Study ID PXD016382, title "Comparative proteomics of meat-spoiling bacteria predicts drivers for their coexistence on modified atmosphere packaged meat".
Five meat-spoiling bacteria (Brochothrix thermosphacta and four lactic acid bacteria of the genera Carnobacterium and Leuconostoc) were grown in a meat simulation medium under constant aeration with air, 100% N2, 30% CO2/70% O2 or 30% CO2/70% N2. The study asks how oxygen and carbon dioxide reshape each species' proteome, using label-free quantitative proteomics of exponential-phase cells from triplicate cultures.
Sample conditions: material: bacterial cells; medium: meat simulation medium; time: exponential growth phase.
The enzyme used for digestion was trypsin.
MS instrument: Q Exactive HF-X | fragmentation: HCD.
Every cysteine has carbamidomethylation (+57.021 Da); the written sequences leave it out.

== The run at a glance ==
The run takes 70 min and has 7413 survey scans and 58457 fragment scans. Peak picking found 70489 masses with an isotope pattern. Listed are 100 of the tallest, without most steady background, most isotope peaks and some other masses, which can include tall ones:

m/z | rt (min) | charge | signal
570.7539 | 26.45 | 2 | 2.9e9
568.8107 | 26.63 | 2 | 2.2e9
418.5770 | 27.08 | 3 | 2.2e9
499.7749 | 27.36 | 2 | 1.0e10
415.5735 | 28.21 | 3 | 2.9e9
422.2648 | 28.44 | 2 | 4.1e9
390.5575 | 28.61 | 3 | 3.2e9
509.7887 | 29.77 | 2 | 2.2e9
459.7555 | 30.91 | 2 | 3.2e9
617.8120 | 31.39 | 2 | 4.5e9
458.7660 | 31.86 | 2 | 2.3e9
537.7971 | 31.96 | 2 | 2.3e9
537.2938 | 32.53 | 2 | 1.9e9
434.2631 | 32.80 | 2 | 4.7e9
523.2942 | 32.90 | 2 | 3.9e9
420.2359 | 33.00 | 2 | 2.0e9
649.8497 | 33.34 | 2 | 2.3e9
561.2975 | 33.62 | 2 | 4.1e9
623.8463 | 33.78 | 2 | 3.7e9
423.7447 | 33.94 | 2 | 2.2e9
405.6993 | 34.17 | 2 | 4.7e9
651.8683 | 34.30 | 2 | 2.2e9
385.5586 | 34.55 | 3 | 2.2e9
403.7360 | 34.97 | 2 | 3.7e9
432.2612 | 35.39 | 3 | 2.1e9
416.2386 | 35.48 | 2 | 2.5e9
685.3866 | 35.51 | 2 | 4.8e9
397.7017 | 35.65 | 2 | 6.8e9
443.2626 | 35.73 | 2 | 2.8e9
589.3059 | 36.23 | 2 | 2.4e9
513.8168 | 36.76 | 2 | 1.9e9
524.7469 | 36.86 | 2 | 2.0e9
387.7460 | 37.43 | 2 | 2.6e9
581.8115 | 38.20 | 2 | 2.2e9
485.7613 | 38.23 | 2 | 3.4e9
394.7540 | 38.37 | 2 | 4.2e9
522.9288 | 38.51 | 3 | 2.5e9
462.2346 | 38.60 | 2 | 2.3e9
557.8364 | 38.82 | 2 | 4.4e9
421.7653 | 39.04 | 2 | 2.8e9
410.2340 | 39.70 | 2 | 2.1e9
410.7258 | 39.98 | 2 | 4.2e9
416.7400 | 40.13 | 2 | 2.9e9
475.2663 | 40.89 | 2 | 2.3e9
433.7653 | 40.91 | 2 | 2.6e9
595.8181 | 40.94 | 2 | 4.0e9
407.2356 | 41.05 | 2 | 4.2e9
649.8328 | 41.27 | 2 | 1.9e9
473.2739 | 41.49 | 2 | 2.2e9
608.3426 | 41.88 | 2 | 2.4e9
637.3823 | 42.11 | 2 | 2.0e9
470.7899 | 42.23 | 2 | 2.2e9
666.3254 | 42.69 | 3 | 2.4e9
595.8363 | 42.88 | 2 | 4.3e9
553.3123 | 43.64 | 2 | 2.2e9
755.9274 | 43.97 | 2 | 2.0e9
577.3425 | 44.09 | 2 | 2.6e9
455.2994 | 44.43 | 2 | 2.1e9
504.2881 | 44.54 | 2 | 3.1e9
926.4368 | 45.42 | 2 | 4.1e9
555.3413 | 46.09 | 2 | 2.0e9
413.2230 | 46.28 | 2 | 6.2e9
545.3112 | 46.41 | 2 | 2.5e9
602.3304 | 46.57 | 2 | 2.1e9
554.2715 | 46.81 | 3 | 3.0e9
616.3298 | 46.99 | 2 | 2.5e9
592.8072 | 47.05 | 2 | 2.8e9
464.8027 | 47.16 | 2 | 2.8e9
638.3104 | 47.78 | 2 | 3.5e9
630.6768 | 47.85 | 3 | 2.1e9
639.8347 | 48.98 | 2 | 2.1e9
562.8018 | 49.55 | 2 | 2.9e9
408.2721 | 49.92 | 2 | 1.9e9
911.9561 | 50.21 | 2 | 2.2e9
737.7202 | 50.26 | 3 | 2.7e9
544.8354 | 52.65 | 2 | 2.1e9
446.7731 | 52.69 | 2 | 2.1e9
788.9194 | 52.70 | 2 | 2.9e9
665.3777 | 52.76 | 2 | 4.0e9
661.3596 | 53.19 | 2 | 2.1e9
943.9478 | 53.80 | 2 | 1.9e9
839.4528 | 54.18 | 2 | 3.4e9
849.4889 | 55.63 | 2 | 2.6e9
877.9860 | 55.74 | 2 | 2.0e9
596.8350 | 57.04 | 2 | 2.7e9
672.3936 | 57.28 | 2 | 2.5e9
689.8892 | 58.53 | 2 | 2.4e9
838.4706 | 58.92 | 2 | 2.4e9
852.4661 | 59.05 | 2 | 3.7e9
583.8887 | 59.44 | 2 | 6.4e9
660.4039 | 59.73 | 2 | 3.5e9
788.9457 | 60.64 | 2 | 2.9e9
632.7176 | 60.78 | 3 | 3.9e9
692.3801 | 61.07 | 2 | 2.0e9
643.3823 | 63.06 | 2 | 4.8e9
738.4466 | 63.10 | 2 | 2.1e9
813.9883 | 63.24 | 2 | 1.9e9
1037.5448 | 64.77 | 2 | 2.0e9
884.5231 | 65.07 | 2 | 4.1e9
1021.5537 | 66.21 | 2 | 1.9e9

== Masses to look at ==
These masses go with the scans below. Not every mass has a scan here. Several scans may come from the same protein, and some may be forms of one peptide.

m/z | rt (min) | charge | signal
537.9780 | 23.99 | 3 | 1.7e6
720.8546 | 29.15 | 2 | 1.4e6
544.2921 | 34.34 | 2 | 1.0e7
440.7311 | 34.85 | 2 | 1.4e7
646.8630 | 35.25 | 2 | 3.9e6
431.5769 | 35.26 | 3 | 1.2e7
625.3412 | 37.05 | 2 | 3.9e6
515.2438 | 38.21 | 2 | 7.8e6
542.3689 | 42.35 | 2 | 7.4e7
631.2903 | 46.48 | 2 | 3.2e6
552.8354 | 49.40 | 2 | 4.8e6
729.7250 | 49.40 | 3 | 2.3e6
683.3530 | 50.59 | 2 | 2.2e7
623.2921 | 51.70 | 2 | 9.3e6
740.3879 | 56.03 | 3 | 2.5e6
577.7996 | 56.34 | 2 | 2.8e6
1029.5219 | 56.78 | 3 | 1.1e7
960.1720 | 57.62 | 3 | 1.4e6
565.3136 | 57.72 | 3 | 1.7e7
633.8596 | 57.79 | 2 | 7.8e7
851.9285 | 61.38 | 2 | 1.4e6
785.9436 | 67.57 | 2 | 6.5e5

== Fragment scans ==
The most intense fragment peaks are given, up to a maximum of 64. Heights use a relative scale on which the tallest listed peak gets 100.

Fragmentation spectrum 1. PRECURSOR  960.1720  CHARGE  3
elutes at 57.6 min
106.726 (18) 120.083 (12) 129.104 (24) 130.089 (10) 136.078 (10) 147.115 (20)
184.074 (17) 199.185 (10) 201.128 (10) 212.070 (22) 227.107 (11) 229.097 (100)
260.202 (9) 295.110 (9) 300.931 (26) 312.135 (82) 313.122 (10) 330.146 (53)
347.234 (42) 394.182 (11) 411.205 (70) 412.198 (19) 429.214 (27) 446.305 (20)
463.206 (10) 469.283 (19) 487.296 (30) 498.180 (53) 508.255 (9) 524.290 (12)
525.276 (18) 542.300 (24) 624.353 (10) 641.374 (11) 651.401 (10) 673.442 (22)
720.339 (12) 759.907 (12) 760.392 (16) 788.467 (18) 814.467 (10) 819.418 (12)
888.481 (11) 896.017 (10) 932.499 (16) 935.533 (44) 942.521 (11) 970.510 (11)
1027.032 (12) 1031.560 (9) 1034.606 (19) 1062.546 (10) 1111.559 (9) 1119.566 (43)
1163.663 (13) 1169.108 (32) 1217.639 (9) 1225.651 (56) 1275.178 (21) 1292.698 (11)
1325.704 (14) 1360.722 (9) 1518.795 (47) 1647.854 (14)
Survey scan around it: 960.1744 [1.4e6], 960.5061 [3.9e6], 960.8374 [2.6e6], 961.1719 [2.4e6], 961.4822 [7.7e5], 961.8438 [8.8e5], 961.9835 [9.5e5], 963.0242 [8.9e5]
Matches:
1) NNTVLVNANYKEPEEEVFDNIVSIK | 99%
Source protein: DUF2977 domain-containing protein (CNY62_01445, A0A1D2KT38)
What each peak is:
ion	m/z
imm. F	120.083
y1-H2O	129.104
y1-NH3	130.089
imm. Y	136.078
y1	147.115
int. TV	201.128
b2-NH3	212.070
int. EP	227.107
b2	229.097
y2	260.202
b3-H2O	312.135
b3-NH3	313.122
b3	330.146
y3	347.234
b4-H2O	411.205
b4	429.214
y4	446.305
b5-H2O	524.290
b5-NH3	525.276
b5	542.300
b6	641.374
y6	673.442
y13++	759.907
y7	788.467
y8	935.533
y17++	1027.032
y9	1034.606
y18++	1062.546
y19++	1119.566
y20++	1169.108
y21++	1225.651
y22++	1275.178
y11	1292.698
y23++	1325.704
y13	1518.795
y14	1647.854

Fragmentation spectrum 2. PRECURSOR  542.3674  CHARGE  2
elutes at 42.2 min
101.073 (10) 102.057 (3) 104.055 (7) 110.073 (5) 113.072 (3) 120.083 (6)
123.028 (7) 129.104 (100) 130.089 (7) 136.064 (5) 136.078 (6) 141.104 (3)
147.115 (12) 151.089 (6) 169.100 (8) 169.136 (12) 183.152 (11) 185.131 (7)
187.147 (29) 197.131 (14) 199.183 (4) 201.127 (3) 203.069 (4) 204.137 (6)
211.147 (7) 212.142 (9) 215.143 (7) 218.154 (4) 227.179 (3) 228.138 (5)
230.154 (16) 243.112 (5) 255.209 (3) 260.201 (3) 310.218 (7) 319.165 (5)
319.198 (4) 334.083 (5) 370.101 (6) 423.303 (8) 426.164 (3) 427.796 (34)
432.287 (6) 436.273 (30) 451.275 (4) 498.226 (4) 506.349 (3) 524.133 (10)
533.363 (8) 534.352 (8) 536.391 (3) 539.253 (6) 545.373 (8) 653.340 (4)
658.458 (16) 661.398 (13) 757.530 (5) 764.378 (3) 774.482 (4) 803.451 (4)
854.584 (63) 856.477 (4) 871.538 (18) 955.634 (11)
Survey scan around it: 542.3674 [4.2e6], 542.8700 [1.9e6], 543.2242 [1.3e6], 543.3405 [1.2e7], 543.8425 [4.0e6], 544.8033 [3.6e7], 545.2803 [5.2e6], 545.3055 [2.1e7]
Matches:
1) KTPVILLTAK | 99%
Source protein: Two-component response regulator (resD, A0A2X0RMS0)
What each peak is:
ion	m/z
y1-H2O	129.104
y1-NH3	130.089
y1	147.115
y2-NH3	201.127
b2-H2O	212.142
y2	218.154
b2	230.154
int. PVI	310.218
int. PVIL	423.303
y8++	427.796
y4	432.287
precursor-H2O++	533.363
int. PVILL	536.391
y5	545.373
y6	658.458
y7	757.530
y8	854.584
y9	955.634

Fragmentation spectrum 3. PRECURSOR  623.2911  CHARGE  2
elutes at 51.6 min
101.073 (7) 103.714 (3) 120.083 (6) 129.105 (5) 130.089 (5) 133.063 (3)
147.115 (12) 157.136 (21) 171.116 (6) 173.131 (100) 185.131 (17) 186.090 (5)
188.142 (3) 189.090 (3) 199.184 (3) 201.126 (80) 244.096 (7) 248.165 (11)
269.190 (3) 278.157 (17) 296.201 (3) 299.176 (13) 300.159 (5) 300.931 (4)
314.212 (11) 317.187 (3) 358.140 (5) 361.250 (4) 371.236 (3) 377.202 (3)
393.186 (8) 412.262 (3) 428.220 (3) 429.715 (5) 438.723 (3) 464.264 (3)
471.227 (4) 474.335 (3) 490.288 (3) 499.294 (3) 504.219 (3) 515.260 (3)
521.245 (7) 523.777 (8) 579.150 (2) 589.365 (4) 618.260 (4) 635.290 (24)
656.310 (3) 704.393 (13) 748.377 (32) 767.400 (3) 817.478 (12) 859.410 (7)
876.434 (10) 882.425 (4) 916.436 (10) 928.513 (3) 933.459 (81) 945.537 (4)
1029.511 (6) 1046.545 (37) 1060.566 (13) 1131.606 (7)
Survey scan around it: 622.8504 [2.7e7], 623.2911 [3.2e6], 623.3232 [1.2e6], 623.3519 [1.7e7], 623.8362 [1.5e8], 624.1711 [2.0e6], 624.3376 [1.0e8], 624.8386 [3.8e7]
Matches:
1) DTFDNYLAMR | 90%
Source protein: LysR family transcriptional regulator (BTBSAS_20167, A0A1D2KZ27)
What each peak is:
ion	m/z
imm. F	120.083
a2	189.090
y3	377.202
y4	490.288
y6	767.400
y7	882.425

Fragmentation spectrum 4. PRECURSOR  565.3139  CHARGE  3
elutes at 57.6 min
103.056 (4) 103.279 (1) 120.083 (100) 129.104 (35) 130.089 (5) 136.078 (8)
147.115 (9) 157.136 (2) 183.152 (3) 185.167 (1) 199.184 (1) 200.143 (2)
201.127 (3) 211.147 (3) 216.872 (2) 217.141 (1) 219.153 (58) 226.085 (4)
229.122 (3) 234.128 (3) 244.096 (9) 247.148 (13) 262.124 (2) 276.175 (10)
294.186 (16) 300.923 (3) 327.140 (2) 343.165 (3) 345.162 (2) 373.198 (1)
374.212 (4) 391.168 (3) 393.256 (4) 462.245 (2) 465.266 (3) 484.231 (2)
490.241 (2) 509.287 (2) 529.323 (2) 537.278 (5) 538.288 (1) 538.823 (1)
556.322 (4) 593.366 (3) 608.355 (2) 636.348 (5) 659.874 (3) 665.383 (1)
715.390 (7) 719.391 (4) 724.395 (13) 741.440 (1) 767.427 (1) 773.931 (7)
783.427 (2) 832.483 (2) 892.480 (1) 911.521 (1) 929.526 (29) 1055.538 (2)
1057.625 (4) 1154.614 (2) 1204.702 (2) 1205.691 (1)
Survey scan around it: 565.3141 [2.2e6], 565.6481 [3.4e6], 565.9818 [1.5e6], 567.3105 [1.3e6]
Matches:
1) FVENFKPLYYVFK | 99%
Source protein: DUF2977 domain-containing protein (CNY62_01445, A0A1D2KT38)
What each peak is:
ion	m/z
imm. F	120.083
y1-H2O	129.104
y1-NH3	130.089
imm. Y	136.078
y1	147.115
int. PL-CO	183.152
int. VE-CO	201.127
int. PL	211.147
a2	219.153
int. EN-H2O	226.085
int. VE	229.122
int. NF-CO	234.128
int. EN	244.096
b2	247.148
int. NF	262.124
y2-H2O	276.175
y2	294.186
int. YY	327.140
int. VEN	343.165
int. PLY	374.212
int. ENF	391.168
y3	393.256
a4	462.245
y7++	465.266
b4	490.241
int. PLYY	537.278
y4	556.322
int. PLYYV	636.348
y10++	659.874
y11-H2O++	715.390
y5	719.391
y11++	724.395
y12++	773.931
y7	929.526
y8	1057.625
y9	1204.702

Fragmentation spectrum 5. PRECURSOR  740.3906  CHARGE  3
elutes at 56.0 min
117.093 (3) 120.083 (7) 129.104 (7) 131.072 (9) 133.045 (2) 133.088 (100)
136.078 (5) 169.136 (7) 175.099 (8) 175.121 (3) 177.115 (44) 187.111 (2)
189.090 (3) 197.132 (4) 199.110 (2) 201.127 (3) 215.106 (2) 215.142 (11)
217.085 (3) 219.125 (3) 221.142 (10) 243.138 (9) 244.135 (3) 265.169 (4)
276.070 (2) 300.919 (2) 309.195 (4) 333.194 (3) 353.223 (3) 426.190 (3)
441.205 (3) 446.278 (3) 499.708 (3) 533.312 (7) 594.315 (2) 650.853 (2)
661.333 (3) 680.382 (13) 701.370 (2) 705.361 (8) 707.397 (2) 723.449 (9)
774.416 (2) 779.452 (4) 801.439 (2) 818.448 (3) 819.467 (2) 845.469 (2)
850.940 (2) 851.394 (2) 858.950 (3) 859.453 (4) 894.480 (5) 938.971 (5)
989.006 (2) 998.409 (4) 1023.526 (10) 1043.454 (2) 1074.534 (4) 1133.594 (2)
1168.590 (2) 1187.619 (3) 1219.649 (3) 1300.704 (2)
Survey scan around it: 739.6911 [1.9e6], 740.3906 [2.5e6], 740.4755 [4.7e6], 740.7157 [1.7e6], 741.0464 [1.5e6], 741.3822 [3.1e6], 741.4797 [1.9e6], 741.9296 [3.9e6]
Matches: none found

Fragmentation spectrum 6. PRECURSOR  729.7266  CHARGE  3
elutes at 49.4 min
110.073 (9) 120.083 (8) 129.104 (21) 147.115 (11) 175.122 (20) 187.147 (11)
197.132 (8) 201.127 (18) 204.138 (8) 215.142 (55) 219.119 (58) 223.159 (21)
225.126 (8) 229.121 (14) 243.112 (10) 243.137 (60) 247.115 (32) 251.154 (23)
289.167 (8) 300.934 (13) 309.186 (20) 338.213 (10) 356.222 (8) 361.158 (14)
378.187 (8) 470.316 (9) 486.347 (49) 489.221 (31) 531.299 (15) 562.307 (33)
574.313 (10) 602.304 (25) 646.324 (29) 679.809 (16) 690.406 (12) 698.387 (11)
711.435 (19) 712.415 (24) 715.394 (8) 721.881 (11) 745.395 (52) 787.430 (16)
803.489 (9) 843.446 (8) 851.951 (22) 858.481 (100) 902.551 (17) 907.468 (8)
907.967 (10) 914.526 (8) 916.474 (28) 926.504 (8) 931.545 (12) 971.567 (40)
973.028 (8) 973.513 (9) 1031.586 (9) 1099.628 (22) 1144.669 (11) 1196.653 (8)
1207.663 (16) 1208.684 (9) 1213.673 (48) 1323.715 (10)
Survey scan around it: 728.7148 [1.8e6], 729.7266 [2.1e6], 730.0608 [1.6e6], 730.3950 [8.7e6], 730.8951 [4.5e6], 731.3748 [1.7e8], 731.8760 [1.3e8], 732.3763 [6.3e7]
Matches:
1) ELIEENSDINVQLKPNFGK | 99%
Source protein: Probable ergothioneine transporter EgtUBC (CNY62_00480, A0A1D2LYL4)
What each peak is:
ion	m/z
imm. F	120.083
y1-H2O	129.104
y1	147.115
y2	204.138
a2	215.142
b2-H2O	225.126
b2	243.137
b3-H2O	338.213
b3	356.222
y5	562.307
y6	690.406
y14++	787.430
y7	803.489
y15-NH3++	843.446
y15++	851.951
y16-H2O++	907.468
y16-NH3++	907.967
y8-NH3	914.526
y16++	916.474
y8	931.545
y17++	973.028
y10	1144.669
Apparently also in the isolation window: M[+15.9949]VNQIIVDELNR/2 at m/z 730.39, with y1 175.122, b2 247.115, y2 289.167, b3 361.158, b4 489.221, y4 531.299, b5 602.304, y5 646.324, b6 715.394, y6 745.395, y7 858.481, y8 971.567, y9 1099.628, y10 1213.673

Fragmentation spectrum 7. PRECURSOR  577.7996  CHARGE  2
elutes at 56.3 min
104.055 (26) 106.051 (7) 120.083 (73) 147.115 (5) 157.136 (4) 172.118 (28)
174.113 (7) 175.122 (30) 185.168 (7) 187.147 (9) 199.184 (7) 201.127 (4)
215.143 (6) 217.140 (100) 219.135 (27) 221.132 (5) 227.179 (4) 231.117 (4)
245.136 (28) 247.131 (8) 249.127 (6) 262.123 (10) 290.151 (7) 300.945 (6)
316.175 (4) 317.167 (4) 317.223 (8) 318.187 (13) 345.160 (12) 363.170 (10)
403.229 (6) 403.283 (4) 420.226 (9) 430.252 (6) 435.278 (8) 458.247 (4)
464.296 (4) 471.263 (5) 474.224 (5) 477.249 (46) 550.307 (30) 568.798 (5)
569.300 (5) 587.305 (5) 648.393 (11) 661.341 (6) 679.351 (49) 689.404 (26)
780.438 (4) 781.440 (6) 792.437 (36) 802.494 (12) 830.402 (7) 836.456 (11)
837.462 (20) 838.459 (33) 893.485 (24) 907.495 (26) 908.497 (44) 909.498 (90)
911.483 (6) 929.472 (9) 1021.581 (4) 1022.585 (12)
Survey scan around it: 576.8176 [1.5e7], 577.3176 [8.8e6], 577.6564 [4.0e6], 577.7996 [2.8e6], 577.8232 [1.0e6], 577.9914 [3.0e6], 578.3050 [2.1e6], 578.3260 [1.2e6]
Matches:
1) GGFTLEFIDR | 90%
Source protein: Probable ergothioneine transporter EgtUBC (CNY62_00480, A0A1D2LYL4)
What each peak is:
ion	m/z
imm. F	120.083
y1	175.122
b3	262.123
y2	290.151
b4-H2O	345.160
b4	363.170
b5-H2O	458.247
y4	550.307
precursor-H2O++	568.798
precursor-H2O++ 13C	569.300
y5-H2O	661.341
y5	679.351
y6	792.437
y7	893.485
Apparently also in the isolation window: MLAGMNVFIR/2 at m/z 576.31, with b2 245.136, b3 316.175, y3 435.278, y5 648.393, y7 836.456, y8 907.495

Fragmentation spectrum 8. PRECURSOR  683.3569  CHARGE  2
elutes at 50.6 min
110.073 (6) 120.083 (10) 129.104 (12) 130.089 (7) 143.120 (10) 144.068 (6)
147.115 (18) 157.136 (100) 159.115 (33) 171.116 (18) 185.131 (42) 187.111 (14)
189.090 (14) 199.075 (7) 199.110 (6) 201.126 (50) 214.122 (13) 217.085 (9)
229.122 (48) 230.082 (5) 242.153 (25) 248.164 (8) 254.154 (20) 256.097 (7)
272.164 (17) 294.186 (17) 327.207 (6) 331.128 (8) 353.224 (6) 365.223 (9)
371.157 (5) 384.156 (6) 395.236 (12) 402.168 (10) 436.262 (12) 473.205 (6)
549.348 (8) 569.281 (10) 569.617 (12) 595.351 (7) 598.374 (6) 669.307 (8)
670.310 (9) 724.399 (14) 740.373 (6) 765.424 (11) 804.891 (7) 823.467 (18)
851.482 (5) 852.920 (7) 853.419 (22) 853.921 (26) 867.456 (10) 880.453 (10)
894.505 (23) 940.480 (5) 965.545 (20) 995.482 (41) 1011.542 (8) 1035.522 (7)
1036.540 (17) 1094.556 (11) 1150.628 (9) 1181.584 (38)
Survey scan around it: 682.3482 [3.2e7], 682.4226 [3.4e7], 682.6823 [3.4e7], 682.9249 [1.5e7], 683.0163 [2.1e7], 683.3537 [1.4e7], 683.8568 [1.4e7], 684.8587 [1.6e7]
Matches: unknown

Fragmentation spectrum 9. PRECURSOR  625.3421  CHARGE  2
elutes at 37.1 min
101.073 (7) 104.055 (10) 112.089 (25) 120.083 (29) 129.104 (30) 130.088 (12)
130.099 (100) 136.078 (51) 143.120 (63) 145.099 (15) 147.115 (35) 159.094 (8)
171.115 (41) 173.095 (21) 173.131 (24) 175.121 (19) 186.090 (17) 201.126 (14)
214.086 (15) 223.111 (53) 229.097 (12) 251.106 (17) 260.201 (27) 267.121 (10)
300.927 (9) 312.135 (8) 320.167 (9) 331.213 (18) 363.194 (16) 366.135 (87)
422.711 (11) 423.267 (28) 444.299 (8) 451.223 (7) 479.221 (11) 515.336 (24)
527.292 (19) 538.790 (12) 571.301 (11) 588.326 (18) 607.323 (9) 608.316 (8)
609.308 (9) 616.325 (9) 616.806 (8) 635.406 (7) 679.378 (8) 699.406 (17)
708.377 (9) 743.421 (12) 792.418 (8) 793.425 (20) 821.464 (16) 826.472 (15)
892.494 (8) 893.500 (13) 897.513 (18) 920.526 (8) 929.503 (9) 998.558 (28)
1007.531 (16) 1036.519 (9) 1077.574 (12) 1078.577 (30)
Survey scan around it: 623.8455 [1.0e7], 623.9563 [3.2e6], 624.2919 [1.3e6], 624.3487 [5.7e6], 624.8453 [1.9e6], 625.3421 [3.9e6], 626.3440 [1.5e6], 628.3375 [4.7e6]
Matches:
1) NNTVLVNANYK | 90%
Source protein: DUF2977 domain-containing protein (CNY62_01445, A0A1D2KT38)
What each peak is:
ion	m/z
y1-H2O	129.104
y1-NH3	130.088
imm. Y	136.078
y1	147.115
b2	229.097
b3-H2O	312.135
y5	609.308
y6	708.377
y7	821.464
y8	920.526

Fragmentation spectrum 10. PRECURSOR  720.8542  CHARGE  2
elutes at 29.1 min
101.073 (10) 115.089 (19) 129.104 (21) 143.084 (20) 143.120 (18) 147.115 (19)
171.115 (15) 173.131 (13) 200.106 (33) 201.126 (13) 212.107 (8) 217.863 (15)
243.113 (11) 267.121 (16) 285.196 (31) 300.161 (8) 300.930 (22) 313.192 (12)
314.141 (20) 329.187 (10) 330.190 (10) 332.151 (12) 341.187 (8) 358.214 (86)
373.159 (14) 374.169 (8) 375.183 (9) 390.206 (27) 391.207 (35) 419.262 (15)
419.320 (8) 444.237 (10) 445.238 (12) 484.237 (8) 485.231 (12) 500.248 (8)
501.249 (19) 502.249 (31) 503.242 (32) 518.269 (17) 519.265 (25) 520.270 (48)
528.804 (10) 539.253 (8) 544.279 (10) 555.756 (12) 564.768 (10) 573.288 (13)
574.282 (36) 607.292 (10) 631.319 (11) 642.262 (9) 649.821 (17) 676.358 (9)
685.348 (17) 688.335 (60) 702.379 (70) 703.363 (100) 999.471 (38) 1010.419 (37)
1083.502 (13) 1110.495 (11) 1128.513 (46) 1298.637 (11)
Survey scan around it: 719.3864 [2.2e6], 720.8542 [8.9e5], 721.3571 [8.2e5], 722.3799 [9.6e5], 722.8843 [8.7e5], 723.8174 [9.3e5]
Matches: none found

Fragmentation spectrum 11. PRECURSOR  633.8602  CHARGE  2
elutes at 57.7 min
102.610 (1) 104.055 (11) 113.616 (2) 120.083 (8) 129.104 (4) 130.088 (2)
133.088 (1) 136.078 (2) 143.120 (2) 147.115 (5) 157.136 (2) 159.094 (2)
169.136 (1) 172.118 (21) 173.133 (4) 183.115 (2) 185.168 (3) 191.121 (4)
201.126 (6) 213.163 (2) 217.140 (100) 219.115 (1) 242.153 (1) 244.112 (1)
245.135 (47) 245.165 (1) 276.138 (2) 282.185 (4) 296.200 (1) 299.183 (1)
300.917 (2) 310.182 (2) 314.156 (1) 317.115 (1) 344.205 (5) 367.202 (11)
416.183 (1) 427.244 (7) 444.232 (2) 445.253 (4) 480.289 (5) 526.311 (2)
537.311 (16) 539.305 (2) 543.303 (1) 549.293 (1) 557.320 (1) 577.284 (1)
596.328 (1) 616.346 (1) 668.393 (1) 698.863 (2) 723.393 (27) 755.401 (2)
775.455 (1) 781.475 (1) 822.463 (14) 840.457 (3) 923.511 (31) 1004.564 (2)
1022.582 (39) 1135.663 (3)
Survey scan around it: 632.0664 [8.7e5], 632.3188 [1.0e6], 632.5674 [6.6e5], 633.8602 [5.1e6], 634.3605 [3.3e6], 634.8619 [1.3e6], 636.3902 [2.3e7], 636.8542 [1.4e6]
Matches:
1) MIVTVWGIGYK | 98%
Source protein: Two-component response regulator (resD, A0A2X0RMS0)
What each peak is:
ion	m/z
imm. M	104.055
y1-H2O	129.104
y1-NH3	130.088
imm. Y	136.078
y1	147.115
imm. W	159.094
int. VT-CO	173.133
int. VT-H2O	183.115
int. IV-CO	185.168
int. VT	201.126
int. IV	213.163
a2	217.140
int. WG	244.112
b2	245.135
y2	310.182
b3	344.205
y3	367.202
b4-H2O	427.244
int. TVWG	444.232
b4	445.253
y4	480.289
b5-H2O	526.311
y5	537.311
y6	723.393
y7	822.463
y8	923.511
y9-H2O	1004.564
y9	1022.582
y10	1135.663

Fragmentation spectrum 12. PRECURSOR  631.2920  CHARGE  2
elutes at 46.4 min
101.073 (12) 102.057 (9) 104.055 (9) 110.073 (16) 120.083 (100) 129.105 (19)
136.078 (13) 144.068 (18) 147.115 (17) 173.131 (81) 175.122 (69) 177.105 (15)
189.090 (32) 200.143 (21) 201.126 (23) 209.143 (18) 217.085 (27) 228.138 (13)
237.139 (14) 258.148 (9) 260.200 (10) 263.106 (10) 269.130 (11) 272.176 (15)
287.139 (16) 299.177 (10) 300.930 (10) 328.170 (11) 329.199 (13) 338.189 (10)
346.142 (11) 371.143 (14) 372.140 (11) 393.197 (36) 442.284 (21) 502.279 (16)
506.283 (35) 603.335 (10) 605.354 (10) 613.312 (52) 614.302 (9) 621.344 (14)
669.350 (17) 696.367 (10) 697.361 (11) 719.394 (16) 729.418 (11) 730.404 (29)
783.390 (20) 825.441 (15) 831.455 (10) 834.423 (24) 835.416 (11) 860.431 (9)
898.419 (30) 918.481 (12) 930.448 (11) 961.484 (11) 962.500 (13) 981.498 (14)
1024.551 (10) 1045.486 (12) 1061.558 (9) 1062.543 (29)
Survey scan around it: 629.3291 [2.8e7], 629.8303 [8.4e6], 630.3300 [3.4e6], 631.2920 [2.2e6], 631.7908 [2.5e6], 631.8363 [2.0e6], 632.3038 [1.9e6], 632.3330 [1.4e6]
Relative to scan 3, this peptide measures about 16.00 Da heavier. Moved by the same mass: scan 3's y3 to 393.197, y4 to 506.283, y6 to 783.390, y7 to 898.419.
Matches:
1) DTFDNYLAM[+15.9949]R | 99%
Source protein: LysR family transcriptional regulator (BTBSAS_20167, A0A1D2KZ27)
What each peak is:
ion	m/z
imm. M	104.055
imm. F	120.083
imm. Y	136.078
y1	175.122
a2	189.090
b2	217.085
y3-CH4SO	329.199
b3-H2O	346.142
y3	393.197
y4-CH4SO	442.284
y4	506.283
y5	669.350
y6-CH4SO	719.394
y6	783.390
y7-CH4SO	834.423
y7	898.419
y8-CH4SO	981.498
y8	1045.486

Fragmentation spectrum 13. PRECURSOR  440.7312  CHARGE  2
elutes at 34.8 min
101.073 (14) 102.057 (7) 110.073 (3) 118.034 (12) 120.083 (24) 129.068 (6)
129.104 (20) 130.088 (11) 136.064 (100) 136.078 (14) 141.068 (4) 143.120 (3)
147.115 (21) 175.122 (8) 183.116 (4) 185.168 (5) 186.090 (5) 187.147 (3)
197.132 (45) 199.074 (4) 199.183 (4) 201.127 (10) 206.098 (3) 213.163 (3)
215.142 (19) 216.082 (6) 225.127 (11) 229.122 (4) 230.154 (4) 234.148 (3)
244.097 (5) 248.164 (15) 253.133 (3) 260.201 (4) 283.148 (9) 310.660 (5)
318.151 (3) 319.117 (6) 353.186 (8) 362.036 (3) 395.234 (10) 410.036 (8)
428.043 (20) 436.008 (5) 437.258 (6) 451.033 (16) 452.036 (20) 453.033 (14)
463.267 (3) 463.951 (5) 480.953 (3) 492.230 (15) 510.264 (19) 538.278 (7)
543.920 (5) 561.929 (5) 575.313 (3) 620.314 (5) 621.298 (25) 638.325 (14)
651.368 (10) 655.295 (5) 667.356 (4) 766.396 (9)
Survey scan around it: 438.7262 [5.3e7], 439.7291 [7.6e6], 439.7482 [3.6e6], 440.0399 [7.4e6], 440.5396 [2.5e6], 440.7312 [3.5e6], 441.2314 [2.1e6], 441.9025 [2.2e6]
Matches:
1) ELQDFTK | 99%
Source protein: Acyl--CoA ligase (CNY62_06000, A0A1D2KGC6)
What each peak is:
ion	m/z
imm. Q	101.073
a1	102.057
imm. F	120.083
y1-H2O	129.104
y1-NH3	130.088
y1	147.115
a2	215.142
b2-H2O	225.127
y2-H2O	230.154
y2	248.164
y5-H2O++	310.660
b3-H2O	353.186
y3	395.234
y4	510.264
y5-H2O	620.314
y5-NH3	621.298
y5	638.325

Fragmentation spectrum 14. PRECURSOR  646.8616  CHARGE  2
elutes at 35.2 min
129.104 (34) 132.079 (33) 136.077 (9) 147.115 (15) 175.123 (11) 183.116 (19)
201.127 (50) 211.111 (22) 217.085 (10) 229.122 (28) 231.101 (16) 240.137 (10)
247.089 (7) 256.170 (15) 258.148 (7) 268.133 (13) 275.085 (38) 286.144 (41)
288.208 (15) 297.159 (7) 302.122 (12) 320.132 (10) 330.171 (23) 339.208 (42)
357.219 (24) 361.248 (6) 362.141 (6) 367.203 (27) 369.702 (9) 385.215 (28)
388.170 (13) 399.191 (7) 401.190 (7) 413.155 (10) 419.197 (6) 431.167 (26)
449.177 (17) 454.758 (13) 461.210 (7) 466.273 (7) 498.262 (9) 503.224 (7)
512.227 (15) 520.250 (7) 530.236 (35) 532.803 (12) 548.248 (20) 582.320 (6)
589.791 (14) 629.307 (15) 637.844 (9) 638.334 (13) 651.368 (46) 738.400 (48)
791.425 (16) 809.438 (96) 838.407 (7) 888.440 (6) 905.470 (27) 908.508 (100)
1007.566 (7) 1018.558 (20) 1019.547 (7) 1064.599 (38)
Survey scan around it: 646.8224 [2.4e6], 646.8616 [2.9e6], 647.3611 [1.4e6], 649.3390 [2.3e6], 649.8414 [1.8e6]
Matches:
1) EVGVVASPHELR | 99%
Source protein: Acyl--CoA ligase (CNY62_06000, A0A1D2KGC6)
What each peak is:
ion	m/z
y1	175.123
a2	201.127
b2-H2O	211.111
b2	229.122
int. VGV	256.170
a3	258.148
b3-H2O	268.133
b3	286.144
y2	288.208
a4	357.219
b4-H2O	367.203
y6++	369.702
b4	385.215
y8++	454.758
b5-H2O	466.273
y10++	532.803
y5	651.368
y6	738.400
y7-H2O	791.425
y7	809.438
y8	908.508
y10	1064.599

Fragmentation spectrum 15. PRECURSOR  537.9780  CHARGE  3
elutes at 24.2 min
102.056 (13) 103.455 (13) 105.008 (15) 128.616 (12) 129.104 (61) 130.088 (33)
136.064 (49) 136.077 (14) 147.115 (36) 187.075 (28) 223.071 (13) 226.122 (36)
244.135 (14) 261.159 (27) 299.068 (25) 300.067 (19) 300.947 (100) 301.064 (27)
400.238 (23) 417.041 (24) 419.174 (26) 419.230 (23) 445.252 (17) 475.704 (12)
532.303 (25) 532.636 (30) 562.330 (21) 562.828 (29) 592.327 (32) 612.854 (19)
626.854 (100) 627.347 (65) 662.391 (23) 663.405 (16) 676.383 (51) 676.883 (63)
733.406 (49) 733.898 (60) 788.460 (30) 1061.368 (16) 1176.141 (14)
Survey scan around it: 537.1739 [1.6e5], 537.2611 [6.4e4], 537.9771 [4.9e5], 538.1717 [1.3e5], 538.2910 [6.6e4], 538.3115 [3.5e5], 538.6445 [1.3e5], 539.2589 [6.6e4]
Matches: unknown

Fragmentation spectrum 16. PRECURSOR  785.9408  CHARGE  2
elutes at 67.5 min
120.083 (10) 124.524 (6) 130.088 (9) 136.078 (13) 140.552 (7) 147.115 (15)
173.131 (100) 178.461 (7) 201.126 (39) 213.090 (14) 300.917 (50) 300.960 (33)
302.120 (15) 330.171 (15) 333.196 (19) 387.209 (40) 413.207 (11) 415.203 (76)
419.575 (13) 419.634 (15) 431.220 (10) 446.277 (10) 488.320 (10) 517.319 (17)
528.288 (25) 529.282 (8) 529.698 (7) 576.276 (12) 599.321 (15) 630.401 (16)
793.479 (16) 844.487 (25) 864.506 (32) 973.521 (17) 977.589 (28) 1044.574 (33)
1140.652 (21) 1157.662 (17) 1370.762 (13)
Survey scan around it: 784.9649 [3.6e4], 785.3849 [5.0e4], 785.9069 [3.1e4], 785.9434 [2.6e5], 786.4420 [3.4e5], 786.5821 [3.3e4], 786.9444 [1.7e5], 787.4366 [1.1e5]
Matches:
1) SIETYIAYIALWK | 99%
Source protein: Acyl--CoA ligase (CNY62_06000, A0A1D2KGC6)
What each peak is:
ion	m/z
y1-NH3	130.088
imm. Y	136.078
y1	147.115
a2	173.131
b2	201.126
b3	330.171
y2	333.196
b4-H2O	413.207
b4	431.220
y3	446.277
y4	517.319
b5-H2O	576.276
y5	630.401
y6	793.479
y7	864.506
y8	977.589
y9	1140.652
y11	1370.762

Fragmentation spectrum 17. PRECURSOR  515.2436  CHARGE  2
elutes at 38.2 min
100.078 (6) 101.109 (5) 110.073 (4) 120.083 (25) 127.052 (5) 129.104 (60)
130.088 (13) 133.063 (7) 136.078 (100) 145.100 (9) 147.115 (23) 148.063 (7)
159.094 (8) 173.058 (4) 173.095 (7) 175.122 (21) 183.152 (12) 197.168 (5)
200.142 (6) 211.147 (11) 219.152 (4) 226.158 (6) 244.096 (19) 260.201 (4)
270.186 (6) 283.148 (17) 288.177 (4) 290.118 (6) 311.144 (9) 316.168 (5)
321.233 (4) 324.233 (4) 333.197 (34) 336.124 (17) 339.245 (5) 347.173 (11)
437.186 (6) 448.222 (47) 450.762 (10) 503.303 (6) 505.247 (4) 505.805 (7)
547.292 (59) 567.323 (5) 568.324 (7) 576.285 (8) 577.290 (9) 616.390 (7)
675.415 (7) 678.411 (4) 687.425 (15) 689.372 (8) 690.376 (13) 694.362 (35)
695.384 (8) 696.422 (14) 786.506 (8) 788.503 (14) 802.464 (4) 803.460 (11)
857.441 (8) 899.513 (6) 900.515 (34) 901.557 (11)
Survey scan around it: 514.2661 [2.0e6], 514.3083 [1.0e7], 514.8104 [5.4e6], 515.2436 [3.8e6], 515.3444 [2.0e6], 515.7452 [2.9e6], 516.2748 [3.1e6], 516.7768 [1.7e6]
Matches:
1) GDYFVTGDR | 99%
Source protein: Acyl--CoA ligase (CNY62_06000, A0A1D2KGC6)
What each peak is:
ion	m/z
imm. F	120.083
imm. Y	136.078
b2	173.058
y1	175.122
b3	336.124
y3	347.173
y4	448.222
y5	547.292
y6	694.362

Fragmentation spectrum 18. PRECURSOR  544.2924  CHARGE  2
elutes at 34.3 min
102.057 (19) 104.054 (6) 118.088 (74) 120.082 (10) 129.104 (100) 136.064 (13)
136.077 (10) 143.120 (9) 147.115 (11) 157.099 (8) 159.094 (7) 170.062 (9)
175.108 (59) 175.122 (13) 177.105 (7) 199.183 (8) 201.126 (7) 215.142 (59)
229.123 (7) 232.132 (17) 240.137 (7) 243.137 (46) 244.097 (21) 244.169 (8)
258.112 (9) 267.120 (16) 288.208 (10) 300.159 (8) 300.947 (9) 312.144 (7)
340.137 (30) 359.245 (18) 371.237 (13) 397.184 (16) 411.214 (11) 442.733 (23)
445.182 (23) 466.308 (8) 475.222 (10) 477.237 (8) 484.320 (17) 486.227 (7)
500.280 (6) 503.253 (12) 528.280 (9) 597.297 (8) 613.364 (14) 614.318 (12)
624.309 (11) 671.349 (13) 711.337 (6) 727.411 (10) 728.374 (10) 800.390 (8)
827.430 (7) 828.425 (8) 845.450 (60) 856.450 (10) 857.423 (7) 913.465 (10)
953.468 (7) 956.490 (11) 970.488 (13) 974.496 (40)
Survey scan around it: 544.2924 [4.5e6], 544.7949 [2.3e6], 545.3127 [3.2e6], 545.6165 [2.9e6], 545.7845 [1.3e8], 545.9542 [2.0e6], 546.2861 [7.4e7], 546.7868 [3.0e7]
Matches:
1) IEKLENEGGV | 99%
Source protein: DUF2977 domain-containing protein (CNY62_01445, A0A1D2KT38)
What each peak is:
ion	m/z
imm. E	102.057
y1	118.088
y2-H2O	157.099
y2	175.108
a2	215.142
y3	232.132
b2	243.137
int. EN	244.097
b3	371.237
b4-H2O	466.308
y5	475.222
b9-NH3++	477.237
b4	484.320
int. LENE	486.227
int. EKLE	500.280
b5	613.364
b6	727.411
y8-H2O	827.430
y8-NH3	828.425
y8	845.450
b7	856.450
b8	913.465
b9-NH3	953.468
y9-H2O	956.490
b9	970.488
y9	974.496

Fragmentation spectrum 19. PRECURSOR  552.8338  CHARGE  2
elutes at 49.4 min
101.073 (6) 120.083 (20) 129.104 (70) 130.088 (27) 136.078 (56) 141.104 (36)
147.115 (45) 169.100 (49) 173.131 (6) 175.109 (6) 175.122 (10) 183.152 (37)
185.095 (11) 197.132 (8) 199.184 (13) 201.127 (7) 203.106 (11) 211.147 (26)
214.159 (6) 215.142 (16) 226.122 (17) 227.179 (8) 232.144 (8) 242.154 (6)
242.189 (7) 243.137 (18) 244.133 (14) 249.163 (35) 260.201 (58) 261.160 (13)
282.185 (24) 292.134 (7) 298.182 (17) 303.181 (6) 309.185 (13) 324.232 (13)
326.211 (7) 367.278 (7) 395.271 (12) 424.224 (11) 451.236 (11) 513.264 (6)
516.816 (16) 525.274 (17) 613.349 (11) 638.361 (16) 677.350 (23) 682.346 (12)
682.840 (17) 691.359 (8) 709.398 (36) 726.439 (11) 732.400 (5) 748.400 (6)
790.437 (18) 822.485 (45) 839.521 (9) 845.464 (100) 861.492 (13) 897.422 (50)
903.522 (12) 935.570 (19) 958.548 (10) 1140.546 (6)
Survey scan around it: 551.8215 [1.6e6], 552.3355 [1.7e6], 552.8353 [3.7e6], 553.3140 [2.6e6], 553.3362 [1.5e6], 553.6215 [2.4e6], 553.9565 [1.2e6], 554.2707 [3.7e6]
Matches:
1) APILALTYNK via the M+1 peak | 90%
Source protein: Pyruvate kinase (pyk, A0A1D2LXA8)
What each peak is:
ion	m/z
y1-H2O	129.104
y1-NH3	130.088
imm. Y	136.078
a2	141.104
y1	147.115
b2	169.100
y2-NH3	244.133
y2	261.160
b3	282.185
int. PIL	324.232
a4	367.278
b4	395.271
y3	424.224
y9++	516.816
y4	525.274
y5	638.361
y6	709.398
y7	822.485
y8	935.570

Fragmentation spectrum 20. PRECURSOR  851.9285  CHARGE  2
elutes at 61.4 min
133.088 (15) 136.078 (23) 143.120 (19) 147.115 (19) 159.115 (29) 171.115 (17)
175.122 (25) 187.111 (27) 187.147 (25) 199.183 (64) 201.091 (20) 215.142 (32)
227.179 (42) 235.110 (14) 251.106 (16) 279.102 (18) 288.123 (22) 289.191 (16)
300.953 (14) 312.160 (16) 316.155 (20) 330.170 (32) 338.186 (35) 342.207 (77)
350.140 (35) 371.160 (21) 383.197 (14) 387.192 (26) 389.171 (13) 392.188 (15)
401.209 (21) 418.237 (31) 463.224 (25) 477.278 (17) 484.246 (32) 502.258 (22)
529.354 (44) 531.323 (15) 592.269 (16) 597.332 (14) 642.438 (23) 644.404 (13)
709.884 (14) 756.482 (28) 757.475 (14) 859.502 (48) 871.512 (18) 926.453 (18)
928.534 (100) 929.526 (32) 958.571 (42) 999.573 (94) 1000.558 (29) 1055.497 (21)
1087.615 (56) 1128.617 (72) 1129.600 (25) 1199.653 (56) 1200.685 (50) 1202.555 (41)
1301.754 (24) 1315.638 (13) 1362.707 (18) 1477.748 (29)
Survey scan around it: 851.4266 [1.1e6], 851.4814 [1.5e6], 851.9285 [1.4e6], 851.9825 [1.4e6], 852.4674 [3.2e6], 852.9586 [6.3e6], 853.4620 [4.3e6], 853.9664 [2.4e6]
Matches:
1) SVEALFESCLLDYR via the M+1 peak | 90%
Source protein: IDEAL domain-containing protein (CNY62_03270, A0A291KE42)
What each peak is:
ion	m/z
imm. Y	136.078
a2	159.115
y1	175.122
b2	187.111
b3	316.155
y2	338.186
b4	387.192
y7	926.453
y8	1055.497
y9	1202.555
y10	1315.638

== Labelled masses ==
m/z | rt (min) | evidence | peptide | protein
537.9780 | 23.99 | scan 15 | not assigned | -
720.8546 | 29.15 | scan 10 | not assigned | -
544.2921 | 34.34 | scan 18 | IEKLENEGGV | DUF2977 domain-containing protein (A0A1D2KT38)
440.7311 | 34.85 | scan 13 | ELQDFTK | Acyl--CoA ligase (A0A1D2KGC6)
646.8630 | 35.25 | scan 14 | EVGVVASPHELR | Acyl--CoA ligase (A0A1D2KGC6)
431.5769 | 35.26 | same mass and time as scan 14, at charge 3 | EVGVVASPHELR | Acyl--CoA ligase (A0A1D2KGC6)
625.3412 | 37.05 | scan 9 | NNTVLVNANYK | DUF2977 domain-containing protein (A0A1D2KT38)
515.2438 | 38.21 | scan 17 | GDYFVTGDR | Acyl--CoA ligase (A0A1D2KGC6)
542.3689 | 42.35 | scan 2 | KTPVILLTAK | resD
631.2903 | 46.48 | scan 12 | DTFDNYLAM[+15.9949]R | LysR family transcriptional regulator (A0A1D2KZ27)
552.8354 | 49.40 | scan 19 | APILALTYNK via the M+1 peak | pyk
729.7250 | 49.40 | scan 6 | ELIEENSDINVQLKPNFGK | Probable ergothioneine transporter EgtUBC (A0A1D2LYL4)
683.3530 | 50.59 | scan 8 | not assigned | -
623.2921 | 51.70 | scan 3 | DTFDNYLAMR | LysR family transcriptional regulator (A0A1D2KZ27)
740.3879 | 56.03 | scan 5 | not assigned | -
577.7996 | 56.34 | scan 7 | GGFTLEFIDR | Probable ergothioneine transporter EgtUBC (A0A1D2LYL4)
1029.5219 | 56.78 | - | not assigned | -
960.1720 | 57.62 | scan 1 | NNTVLVNANYKEPEEEVFDNIVSIK | DUF2977 domain-containing protein (A0A1D2KT38)
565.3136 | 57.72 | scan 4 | FVENFKPLYYVFK | DUF2977 domain-containing protein (A0A1D2KT38)
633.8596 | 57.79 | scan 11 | MIVTVWGIGYK | resD
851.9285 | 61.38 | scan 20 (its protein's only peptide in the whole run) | SVEALFESCLLDYR via the M+1 peak | IDEAL domain-containing protein (A0A291KE42) (rests on one peptide)
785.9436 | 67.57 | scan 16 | SIETYIAYIALWK | Acyl--CoA ligase (A0A1D2KGC6)

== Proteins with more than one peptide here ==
- Scans 1, 4, 9 and 18: 4 peptides of DUF2977 domain-containing protein (CNY62_01445, A0A1D2KT38). These scans cover residues 35-72 and 92-101 of its 101 residues.
- Scans 2 and 11: 2 peptides of Two-component response regulator (resD, A0A2X0RMS0). These scans cover residues 78-87 and 225-235 of its 240 residues.
- Scans 6 and 7: 2 peptides of Probable ergothioneine transporter EgtUBC (CNY62_00480, A0A1D2LYL4). These scans cover residues 255-273 and 369-378 of its 503 residues.
- Scans 13, 14, 16 and 17: 4 peptides of Acyl--CoA ligase (CNY62_06000, A0A1D2KGC6). These scans cover residues 74-86, 394-402, 445-456 and 479-485 of its 521 residues.